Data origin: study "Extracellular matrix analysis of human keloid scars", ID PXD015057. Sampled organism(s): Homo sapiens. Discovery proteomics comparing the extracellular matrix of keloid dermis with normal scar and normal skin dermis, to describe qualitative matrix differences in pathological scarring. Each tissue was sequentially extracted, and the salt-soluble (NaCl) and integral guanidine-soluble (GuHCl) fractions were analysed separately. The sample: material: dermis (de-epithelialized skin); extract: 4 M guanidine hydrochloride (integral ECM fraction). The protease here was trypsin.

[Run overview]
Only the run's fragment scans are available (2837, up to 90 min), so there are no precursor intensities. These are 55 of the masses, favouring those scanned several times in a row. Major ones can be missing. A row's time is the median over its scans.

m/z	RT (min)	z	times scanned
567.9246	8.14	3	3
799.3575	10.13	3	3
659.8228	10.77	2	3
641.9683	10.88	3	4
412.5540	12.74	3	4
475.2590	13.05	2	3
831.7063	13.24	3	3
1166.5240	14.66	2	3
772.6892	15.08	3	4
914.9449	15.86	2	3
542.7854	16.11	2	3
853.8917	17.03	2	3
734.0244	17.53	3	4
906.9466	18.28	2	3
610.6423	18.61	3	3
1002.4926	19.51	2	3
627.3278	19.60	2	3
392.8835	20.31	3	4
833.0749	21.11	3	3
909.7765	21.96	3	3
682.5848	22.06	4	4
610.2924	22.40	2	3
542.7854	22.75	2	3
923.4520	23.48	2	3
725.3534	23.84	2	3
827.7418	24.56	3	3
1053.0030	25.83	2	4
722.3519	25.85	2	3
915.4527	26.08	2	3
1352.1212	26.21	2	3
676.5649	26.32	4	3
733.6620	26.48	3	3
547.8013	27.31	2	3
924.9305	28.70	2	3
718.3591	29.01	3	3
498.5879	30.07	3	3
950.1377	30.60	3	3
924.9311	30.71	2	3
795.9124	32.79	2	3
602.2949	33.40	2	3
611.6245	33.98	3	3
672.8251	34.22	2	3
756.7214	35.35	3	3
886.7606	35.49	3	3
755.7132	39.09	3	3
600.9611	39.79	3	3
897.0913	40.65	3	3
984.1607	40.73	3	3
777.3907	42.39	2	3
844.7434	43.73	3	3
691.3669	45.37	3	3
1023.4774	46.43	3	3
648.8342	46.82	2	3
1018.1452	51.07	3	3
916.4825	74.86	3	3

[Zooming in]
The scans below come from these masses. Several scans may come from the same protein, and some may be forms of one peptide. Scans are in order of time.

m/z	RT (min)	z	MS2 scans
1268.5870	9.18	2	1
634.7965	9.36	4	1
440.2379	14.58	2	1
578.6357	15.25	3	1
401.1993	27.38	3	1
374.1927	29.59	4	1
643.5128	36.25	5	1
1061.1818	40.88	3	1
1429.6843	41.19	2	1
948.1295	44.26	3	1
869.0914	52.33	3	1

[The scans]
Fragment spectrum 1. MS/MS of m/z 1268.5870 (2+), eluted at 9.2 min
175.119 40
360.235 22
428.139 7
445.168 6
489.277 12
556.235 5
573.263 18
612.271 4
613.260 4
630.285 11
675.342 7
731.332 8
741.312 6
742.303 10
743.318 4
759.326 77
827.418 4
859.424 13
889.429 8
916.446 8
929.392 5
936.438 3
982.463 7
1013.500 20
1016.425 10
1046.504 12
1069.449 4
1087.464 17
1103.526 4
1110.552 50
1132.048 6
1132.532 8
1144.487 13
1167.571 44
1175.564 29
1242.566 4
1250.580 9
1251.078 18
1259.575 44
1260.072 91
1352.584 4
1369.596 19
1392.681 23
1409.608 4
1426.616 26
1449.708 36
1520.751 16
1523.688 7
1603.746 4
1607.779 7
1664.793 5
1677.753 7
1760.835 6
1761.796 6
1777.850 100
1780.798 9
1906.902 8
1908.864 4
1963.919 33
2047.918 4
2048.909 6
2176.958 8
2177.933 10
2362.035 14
Ion assignments:
175.12  y1 +R
360.24  y3 +GK
489.28  y4 +E
675.34  y6 +GE
859.42  y8 +PS
916.45  y9 +G
1013.50  y10 +P
1110.55  y11 +P
1167.57  y12 +G
1392.68  y14 +PQ
1449.71  y15 +G
1520.75  y16 +A
1607.78  y17 +S
1664.79  y18 +G
1777.85  y19 +P[+15.9949]
889.43  y19^2
1906.90  y20 +E
1963.92  y21 +G
982.46  y21^2
1046.50  y22^2 +K
1103.53  y23^2 +N
1132.05  y24^2 +G
1175.56  y25^2 +S
445.17  b5
573.26  b6 +K
630.29  b7 +G
759.33  b8 +E
929.39  b10 +P[+15.9949]G
1016.43  b11 +S
1087.46  b12 +A
1144.49  b13 +G
1369.60  b15 +PQ
1426.62  b16 +G
1523.69  b17 +P
1677.75  b19 +PG
2047.92  b23
2176.96  b24 +E
2362.04  b26 +GK
1760.84  y19-NH3
428.14  b5-NH3
556.24  b6-NH3
612.27  b7-H2O
613.26  b7-NH3
741.31  b8-H2O
742.30  b8-NH3
1069.45  b12-H2O
1352.58  b15-NH3
1409.61  b16-NH3
731.33  a8
1259.58  precursor-H2O^2
1260.07  precursor-NH3^2
2048.91  b23+i
Peptide candidates:
  GESGNKGEP[+15.9949]GSAGPQGPPGPSGEEGKR (0.90)

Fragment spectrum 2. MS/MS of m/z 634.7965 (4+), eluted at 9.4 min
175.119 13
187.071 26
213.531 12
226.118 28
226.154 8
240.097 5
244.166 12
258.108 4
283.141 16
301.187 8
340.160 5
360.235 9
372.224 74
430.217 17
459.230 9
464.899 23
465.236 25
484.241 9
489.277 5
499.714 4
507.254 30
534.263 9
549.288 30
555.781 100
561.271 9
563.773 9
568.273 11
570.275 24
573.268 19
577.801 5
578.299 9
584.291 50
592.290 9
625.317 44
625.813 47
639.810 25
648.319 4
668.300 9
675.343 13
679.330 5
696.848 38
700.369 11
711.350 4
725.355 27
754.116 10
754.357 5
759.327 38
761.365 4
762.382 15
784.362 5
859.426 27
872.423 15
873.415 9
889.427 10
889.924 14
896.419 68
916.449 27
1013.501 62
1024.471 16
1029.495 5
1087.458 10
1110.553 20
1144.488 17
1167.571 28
The same neutral mass as scan 1, at another charge and at about the same time. The peaks in common include scan 1's y4, y6, y8, y9, y10, y11, y12 and y19^2.
Ion assignments:
175.12  y1 +R
360.24  y3 +GK
489.28  y4 +E
675.34  y6 +GE
859.43  y8 +PS
430.22  y8^2
916.45  y9 +G
1013.50  y10 +P
507.25  y10^2
1110.55  y11 +P
555.78  y11^2
1167.57  y12 +G
584.29  y12^2
648.32  y13^2 +Q
696.85  y14^2 +P
464.90  y14^3
725.36  y15^2 +G
889.43  y19^2
187.07  b2 +GE
573.27  b6
759.33  b8 +GE
1087.46  b12
1144.49  b13 +G
639.81  y13-NH3^2
499.71  b11-H2O^2
226.12  PQ internal
240.10  P[+15.9949]GS-H2O internal
258.11  P[+15.9949]GS internal
283.14  GPQ internal
340.16  GPQG internal
534.26  PQGPPG internal
465.24  y14^3+i
889.92  y19^2+i
Peptide candidates:
  GESGNKGEP[+15.9949]GSAGPQGPPGPSGEEGKR (0.70)

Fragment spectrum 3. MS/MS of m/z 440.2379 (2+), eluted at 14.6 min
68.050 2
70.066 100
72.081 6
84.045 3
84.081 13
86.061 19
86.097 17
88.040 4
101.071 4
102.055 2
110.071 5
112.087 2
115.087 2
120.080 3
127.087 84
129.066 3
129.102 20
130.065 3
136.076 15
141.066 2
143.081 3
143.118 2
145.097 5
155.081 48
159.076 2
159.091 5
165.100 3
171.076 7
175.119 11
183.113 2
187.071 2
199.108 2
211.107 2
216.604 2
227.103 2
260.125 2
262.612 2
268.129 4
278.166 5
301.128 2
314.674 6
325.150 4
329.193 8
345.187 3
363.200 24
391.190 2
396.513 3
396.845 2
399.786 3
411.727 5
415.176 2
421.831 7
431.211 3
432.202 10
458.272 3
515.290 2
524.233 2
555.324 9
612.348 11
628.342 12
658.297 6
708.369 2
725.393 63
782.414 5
Ion assignments:
175.12  y1 +R
458.27  y4 +P[+15.9949]GL
555.32  y5 +P
278.17  y5^2
612.35  y6 +G
725.39  y7 +P[+15.9949]
363.20  y7^2
411.73  y8^2 +P
155.08  b2 +GP
268.13  b3 +P[+15.9949]
325.15  b4 +G
708.37  y7-NH3
127.09  a2
143.08  P[+15.9949]G-CO internal
171.08  P[+15.9949]G internal
183.11  PP[+15.9949]-CO internal
211.11  PP[+15.9949] internal
70.07  Imm-P
86.10  Imm-L/I
112.09  Imm-R-NH3
Peptide candidates:
  GPP[+15.9949]GPP[+15.9949]GLR (0.70)

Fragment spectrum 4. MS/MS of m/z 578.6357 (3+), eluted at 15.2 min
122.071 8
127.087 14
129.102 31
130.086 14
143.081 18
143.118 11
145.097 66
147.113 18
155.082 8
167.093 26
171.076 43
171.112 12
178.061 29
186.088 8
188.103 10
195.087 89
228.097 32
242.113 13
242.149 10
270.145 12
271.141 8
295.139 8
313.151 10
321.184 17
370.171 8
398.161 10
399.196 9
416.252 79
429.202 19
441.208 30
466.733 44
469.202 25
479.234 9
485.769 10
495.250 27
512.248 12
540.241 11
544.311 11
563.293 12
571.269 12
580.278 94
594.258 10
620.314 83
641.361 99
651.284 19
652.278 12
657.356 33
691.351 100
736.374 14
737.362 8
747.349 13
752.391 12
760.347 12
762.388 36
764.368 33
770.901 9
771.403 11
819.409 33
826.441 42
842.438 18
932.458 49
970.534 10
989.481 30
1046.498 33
Ion assignments: nothing assigned
Peptide candidates: unidentified

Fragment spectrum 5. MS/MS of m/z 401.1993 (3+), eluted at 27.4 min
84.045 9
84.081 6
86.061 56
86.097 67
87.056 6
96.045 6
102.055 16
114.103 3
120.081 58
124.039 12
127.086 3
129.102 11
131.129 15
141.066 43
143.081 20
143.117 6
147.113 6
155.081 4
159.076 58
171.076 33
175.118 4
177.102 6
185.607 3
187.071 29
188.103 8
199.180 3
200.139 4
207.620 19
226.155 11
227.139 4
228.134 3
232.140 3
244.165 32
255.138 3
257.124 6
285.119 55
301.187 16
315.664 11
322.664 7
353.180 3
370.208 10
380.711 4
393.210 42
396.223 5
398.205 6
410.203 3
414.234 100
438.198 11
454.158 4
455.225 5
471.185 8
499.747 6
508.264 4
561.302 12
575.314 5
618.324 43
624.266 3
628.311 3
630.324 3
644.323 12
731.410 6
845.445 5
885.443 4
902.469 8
Ion assignments:
147.11  y1 +K
244.17  y2 +P
301.19  y3 +G
414.23  y4 +P[+15.9949]
207.62  y4^2
561.30  y5 +F
618.32  y6 +G
731.41  y7 +I
845.45  y8 +N
902.47  y9 +G
508.26  y10^2 +P[+15.9949]
187.07  b2 +GE
471.19  b5 +P[+15.9949]GN
129.10  y1-H2O
226.16  y2-H2O
227.14  y2-NH3
396.22  y4-H2O
885.44  y9-NH3
499.75  y10-NH3^2
454.16  b5-NH3
624.27  b7-NH3
159.08  a2
127.09  GP-CO internal
143.08  P[+15.9949]G-CO internal
155.08  GP internal
171.08  P[+15.9949]G internal
200.14  NI-CO internal
228.13  NI internal
285.12  P[+15.9949]GN internal
398.21  P[+15.9949]GNI internal
455.23  P[+15.9949]GNIG internal
84.05  Imm-E-H2O
84.08  Imm-K-NH3
86.10  Imm-L/I
87.06  Imm-N
102.06  Imm-E
120.08  Imm-F
Peptide candidates:
  GEP[+15.9949]GNIGFP[+15.9949]GPK (0.90)

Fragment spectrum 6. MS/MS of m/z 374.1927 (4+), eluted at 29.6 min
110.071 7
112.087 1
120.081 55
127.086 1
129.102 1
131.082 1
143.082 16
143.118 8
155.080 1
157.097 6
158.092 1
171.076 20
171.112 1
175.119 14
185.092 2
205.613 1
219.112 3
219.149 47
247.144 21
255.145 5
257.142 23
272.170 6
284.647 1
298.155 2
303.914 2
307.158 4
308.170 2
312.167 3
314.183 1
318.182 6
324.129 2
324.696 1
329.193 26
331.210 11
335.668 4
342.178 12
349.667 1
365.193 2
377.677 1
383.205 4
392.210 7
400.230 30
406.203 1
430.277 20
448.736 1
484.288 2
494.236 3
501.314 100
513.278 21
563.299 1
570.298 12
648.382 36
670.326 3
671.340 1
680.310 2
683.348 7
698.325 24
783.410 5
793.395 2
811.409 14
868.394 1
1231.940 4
Ion assignments:
175.12  y1 +R
272.17  y2 +P
329.19  y3 +G
400.23  y4 +A
513.28  y5 +P[+15.9949]
257.14  y5^2
570.30  y6 +G
683.35  y7 +P[+15.9949]
342.18  y7^2
171.11  b2 +GL
308.17  b3 +H
365.19  b4 +G
494.24  b5 +E
698.33  b7 +FG
349.67  b7^2
811.41  b8 +L
406.20  b8^2
158.09  y1-NH3
255.15  y2-NH3
312.17  y3-NH3
383.21  y4-NH3
680.31  b7-H2O
793.40  b8-H2O
143.12  a2
670.33  a7
783.41  a8
127.09  GP-CO internal
143.08  P[+15.9949]G-CO internal
155.08  GP internal
157.10  P[+15.9949]A-CO internal
171.08  P[+15.9949]G internal
185.09  P[+15.9949]A internal
318.18  FGL internal
324.13  HGE internal
110.07  Imm-H
112.09  Imm-R-NH3
120.08  Imm-F
Peptide candidates:
  GLHGEFGLP[+15.9949]GP[+15.9949]AGPR (0.90)

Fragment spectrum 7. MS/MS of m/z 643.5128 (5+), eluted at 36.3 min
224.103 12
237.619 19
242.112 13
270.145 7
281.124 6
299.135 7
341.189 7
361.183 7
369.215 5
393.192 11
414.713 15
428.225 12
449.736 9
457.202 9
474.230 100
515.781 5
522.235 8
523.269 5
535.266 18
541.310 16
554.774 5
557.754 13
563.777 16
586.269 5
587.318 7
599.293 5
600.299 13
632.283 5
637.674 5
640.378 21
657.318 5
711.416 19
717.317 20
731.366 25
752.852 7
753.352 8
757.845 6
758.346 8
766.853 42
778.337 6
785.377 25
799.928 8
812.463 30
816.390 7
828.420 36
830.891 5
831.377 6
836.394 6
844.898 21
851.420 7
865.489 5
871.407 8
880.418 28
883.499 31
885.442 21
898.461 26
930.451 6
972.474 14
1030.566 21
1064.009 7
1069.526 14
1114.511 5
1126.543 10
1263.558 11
Ion assignments:
361.18  y3 +GER
474.23  y4 +P[+15.9949]
237.62  y4^2
587.32  y5 +L
731.37  y7 +SG
828.42  y8 +P
414.71  y8^2
885.44  y9 +G
972.47  y10 +S
1069.53  y11 +P
535.27  y11^2
1126.54  y12 +G
563.78  y12^2
599.29  y13^2 +A
242.11  b3 +GPS
299.14  b4 +G
778.34  b9
1263.56  b14
632.28  b14^2
717.32  b16^2 +P[+15.9949]G
766.85  b17^2 +V
816.39  b18^2 +V
844.90  b19^2 +G
880.42  b20^2 +A
457.20  y4-NH3
554.77  y12-H2O^2
224.10  b3-H2O
281.12  b4-H2O
757.85  b17-H2O^2
871.41  b20-H2O^2
1064.01  b25-H2O^2
270.15  P[+15.9949]GV internal
369.22  P[+15.9949]GVV internal
758.35  b17-H2O^2+i
Peptide candidates:
  GPSGPP[+15.9949]GPDGNKGEP[+15.9949]GVVGAVGTAGPSGPSGLP[+15.9949]GER (0.60)

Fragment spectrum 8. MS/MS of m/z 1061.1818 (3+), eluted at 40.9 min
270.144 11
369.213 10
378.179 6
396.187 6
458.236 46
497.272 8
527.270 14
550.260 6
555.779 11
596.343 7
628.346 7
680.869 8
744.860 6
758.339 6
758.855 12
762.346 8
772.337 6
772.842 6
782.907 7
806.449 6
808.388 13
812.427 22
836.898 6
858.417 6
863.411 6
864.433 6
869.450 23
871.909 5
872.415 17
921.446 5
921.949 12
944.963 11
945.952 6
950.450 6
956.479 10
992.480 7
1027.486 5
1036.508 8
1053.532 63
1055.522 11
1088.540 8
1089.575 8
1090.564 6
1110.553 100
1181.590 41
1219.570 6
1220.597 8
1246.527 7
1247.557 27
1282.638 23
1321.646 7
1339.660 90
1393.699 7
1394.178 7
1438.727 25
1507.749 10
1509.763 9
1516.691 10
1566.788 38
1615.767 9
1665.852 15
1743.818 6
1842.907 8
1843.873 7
Ion assignments:
458.24  y4
628.35  y6 +GL
812.43  y8 +PS
869.45  y9 +G
956.48  y10 +S
1053.53  y11 +P
527.27  y11^2
1110.55  y12 +G
555.78  y12^2
1181.59  y13 +A
1282.64  y14 +T
1339.66  y15 +G
1438.73  y16 +V
1509.76  y17 +A
1566.79  y18 +G
1665.85  y19 +V
1393.70  y31^2
396.19  b5
550.26  b7 +PG
762.35  b9 +PD
1247.56  b14
1516.69  b17 +P[+15.9949]GV
758.86  b17^2
1615.77  b18 +V
808.39  b18^2
836.90  b19^2 +G
1743.82  b20 +A
872.42  b20^2
1842.91  b21 +V
921.95  b21^2
1036.51  b24^2 +GTA
1321.65  y15-H2O
378.18  b5-H2O
863.41  b20-H2O^2
992.48  b23-NH3^2
1219.57  a14
1055.52  precursor-NH3^3
270.14  P[+15.9949]GV internal
369.21  P[+15.9949]GVV internal
497.27  P[+15.9949]GVVGA internal
Peptide candidates:
  GPSGPPGPDGNKGEP[+15.9949]GVVGAVGTAGPSGPSGLPGER (0.35)

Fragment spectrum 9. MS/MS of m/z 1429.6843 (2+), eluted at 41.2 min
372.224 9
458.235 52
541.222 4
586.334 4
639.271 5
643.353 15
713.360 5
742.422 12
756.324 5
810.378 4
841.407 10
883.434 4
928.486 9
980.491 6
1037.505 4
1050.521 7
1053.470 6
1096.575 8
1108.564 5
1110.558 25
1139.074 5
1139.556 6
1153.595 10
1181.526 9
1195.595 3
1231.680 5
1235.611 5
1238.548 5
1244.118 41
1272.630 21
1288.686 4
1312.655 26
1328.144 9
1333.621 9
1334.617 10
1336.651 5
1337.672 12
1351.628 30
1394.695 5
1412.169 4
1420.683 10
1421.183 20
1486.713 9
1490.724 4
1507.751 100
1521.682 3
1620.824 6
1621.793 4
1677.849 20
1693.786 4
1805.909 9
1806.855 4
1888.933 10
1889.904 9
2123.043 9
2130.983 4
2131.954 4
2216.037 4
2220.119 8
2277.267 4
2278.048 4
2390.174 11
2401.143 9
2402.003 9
Ion assignments:
458.24  y4
586.33  y5 +K
643.35  y6 +G
742.42  y7 +V
928.49  y9 +GE
1096.58  y11 +PA
1153.60  y12 +G
1337.67  y14 +PS
1394.70  y15 +G
1507.75  y16 +P[+15.9949]
1620.82  y17 +L
1677.85  y18 +G
1805.91  y19 +Q
2123.04  y22 +P[+15.9949]GF
2220.12  y23 +P
1110.56  y23^2
1139.07  y24^2 +G
2390.17  y25 +P[+15.9949]
1195.60  y25^2
1244.12  y26^2 +P
1272.63  y27^2 +G
1336.65  y28^2 +Q
639.27  b7
1053.47  b11
1181.53  b12 +Q
1238.55  b13 +G
1351.63  b14 +L
1521.68  b16 +P[+15.9949]G
2216.04  b24
2401.14  b26 +GK
1490.72  y16-NH3
1235.61  y26-NH3^2
1328.14  y28-NH3^2
1333.62  b14-H2O
1334.62  b14-NH3
1420.68  precursor-H2O^2
1421.18  precursor-NH3^2
Peptide candidates:
  GEQGPP[+15.9949]GPP[+15.9949]GFQGLP[+15.9949]GPSGPAGEVGKPGER (0.75)

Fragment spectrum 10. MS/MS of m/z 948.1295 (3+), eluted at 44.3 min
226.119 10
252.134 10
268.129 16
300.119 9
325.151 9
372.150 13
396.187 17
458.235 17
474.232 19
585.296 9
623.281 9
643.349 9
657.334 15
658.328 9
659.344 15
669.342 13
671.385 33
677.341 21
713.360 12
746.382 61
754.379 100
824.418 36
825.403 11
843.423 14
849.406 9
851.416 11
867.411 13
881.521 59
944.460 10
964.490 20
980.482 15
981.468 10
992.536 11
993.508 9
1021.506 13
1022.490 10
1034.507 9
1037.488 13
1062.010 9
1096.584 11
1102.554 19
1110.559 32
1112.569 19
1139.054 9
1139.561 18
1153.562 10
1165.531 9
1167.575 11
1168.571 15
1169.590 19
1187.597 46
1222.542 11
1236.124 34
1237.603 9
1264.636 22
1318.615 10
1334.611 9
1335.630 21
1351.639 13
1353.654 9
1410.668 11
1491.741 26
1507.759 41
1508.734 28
Ion assignments:
474.23  y4
659.34  y6 +GK
1112.57  y11
1169.59  y12 +G
585.30  y12^2
1353.65  y14 +PS
677.34  y14^2
1507.76  y16 +PG
754.38  y16^2
1062.01  y22^2
1110.56  y23^2 +P
1139.05  y24^2 +G
1187.60  y25^2 +P
1236.12  y26^2 +P
1264.64  y27^2 +G
843.42  y27^3
372.15  b4
623.28  b7 +PPG
1037.49  b11
1165.53  b12 +Q
1222.54  b13 +G
1335.63  b14 +L
1334.61  b29^2
1318.62  b14-NH3
226.12  GPA internal
252.13  GPP internal
268.13  GPP[+15.9949] internal
300.12  P[+15.9949]GE internal
325.15  GPP[+15.9949]G internal
396.19  PGPSG internal
1139.56  y24^2+i
Peptide candidates:
  GEQGPPGPP[+15.9949]GFQGLPGPSGPAGEVGKP[+15.9949]GER (0.65)

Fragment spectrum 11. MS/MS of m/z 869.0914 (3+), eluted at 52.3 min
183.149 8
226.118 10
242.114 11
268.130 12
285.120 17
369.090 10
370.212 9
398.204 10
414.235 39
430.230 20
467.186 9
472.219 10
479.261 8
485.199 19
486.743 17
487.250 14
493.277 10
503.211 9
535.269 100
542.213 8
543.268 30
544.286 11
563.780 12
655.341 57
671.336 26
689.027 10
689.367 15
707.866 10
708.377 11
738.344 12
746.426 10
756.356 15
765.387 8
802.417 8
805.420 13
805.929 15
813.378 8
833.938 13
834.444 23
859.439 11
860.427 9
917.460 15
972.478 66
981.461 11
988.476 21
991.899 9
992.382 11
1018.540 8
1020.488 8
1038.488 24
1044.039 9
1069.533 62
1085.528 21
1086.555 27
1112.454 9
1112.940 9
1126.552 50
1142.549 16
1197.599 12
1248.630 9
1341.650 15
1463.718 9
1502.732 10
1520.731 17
Ion assignments:
414.24  y4
655.34  y7 +P[+15.9949]GA
802.42  y8 +F
859.44  y9 +G
972.48  y10 +P[+15.9949]
486.74  y10^2
1069.53  y11 +P
535.27  y11^2
1126.55  y12 +G
563.78  y12^2
1197.60  y13 +A
1341.65  y15 +GS
671.34  y15^2
503.21  b6
756.36  b9 +GPV
813.38  b10 +G
981.46  b12 +PA
1038.49  b13 +G
485.20  b6-H2O
542.21  b7-H2O
738.34  b9-H2O
1020.49  b13-H2O
226.12  GPA internal
242.11  AGP[+15.9949] internal
268.13  GPP[+15.9949] internal
479.26  PVGPAG internal
Peptide candidates:
  GSDGSVGPVGPAGP[+15.9949]IGSAGPP[+15.9949]GFP[+15.9949]GAP[+15.9949]GPK (0.35)

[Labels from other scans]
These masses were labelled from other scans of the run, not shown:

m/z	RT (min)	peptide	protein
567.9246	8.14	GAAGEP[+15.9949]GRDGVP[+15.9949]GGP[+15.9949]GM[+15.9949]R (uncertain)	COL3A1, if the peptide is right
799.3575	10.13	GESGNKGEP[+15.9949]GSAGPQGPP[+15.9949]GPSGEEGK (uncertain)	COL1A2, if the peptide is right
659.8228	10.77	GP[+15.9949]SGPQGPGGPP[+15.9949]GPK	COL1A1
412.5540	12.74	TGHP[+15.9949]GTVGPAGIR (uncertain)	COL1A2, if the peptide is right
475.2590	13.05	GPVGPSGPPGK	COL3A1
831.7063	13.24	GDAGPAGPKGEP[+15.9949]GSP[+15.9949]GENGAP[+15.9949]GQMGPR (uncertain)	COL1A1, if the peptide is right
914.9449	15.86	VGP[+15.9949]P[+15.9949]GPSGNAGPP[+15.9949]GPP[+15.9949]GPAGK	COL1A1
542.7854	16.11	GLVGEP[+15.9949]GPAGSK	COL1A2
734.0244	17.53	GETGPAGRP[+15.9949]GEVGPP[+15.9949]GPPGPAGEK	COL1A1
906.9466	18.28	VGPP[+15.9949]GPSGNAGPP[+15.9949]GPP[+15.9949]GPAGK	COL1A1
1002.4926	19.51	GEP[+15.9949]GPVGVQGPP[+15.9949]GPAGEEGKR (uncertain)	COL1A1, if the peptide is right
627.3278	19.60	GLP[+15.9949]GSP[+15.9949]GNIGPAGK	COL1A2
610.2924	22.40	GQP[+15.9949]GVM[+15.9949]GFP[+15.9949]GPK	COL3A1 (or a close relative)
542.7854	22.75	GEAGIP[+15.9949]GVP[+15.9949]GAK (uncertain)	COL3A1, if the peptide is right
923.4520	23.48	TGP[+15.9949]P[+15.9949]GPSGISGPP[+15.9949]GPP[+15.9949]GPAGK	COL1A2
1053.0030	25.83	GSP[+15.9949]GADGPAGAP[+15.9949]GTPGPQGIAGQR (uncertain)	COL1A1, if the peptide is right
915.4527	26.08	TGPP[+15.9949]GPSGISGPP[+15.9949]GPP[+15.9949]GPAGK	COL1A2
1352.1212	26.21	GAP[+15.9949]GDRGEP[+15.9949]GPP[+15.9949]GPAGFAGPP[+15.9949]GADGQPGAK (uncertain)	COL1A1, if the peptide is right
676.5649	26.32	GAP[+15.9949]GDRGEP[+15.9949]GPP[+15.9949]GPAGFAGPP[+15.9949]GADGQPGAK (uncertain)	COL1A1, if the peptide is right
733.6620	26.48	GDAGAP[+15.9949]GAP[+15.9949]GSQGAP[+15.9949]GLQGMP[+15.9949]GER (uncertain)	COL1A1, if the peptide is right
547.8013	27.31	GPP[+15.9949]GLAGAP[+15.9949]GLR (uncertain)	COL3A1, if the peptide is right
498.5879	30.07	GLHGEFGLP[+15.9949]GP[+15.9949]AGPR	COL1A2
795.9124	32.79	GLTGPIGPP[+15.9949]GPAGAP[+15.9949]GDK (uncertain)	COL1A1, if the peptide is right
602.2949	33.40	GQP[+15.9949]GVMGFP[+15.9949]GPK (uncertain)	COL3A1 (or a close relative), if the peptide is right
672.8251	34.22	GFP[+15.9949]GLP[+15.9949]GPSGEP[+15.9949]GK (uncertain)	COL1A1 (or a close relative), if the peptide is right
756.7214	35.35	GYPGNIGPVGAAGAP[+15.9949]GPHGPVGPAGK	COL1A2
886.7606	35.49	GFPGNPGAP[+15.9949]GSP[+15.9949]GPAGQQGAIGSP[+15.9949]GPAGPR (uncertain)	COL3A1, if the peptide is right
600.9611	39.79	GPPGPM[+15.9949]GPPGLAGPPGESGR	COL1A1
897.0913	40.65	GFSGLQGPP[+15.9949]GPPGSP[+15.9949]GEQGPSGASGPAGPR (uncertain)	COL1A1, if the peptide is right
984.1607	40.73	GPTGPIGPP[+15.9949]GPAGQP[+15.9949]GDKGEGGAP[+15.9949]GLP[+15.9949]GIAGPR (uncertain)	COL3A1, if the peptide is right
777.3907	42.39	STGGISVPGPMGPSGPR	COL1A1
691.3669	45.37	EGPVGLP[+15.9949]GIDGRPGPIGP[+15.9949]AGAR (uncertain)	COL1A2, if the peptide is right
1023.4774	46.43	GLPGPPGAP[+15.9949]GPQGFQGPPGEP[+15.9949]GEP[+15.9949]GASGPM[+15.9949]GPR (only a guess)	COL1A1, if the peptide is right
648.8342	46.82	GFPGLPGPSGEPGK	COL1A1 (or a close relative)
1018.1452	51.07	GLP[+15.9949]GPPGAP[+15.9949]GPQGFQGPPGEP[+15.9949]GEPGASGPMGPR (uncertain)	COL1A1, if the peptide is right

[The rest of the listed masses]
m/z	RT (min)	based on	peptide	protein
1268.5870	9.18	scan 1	GESGNKGEP[+15.9949]GSAGPQGPPGPSGEEGKR	COL1A2
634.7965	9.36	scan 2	GESGNKGEP[+15.9949]GSAGPQGPPGPSGEEGKR (uncertain)	COL1A2, if the peptide is right
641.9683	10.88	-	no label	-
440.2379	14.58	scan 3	GPP[+15.9949]GPP[+15.9949]GLR (uncertain)	COL1A2 (or a close relative), if the peptide is right
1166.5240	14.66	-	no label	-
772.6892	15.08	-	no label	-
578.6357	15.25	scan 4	no label	-
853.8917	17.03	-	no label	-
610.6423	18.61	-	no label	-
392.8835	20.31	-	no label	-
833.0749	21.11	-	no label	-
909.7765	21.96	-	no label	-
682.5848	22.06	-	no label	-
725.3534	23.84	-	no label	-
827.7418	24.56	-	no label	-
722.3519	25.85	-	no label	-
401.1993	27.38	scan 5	GEP[+15.9949]GNIGFP[+15.9949]GPK	COL1A2
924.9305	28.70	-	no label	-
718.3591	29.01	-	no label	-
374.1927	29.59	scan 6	GLHGEFGLP[+15.9949]GP[+15.9949]AGPR	COL1A2
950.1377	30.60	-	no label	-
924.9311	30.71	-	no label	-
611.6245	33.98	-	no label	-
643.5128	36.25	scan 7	GPSGPP[+15.9949]GPDGNKGEP[+15.9949]GVVGAVGTAGPSGPSGLP[+15.9949]GER (uncertain)	COL1A2, if the peptide is right
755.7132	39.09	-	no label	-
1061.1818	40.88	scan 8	GPSGPPGPDGNKGEP[+15.9949]GVVGAVGTAGPSGPSGLPGER (only a guess)	COL1A2, if the peptide is right
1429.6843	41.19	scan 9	GEQGPP[+15.9949]GPP[+15.9949]GFQGLP[+15.9949]GPSGPAGEVGKPGER (uncertain)	COL1A2, if the peptide is right
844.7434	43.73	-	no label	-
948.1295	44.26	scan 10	GEQGPPGPP[+15.9949]GFQGLPGPSGPAGEVGKP[+15.9949]GER (uncertain)	COL1A2, if the peptide is right
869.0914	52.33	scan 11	GSDGSVGPVGPAGP[+15.9949]IGSAGPP[+15.9949]GFP[+15.9949]GAP[+15.9949]GPK (only a guess)	COL1A2, if the peptide is right
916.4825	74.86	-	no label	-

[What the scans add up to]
- Scans 1, 5 and 6: 3 peptides of Collagen alpha-2(I) chain (COL1A2, P08123). These scans cover residues 355-381, 487-498 and 574-588 of its 1366 residues. Scans 2, 3, 7, 8, 9, 10 and 11 may belong here too.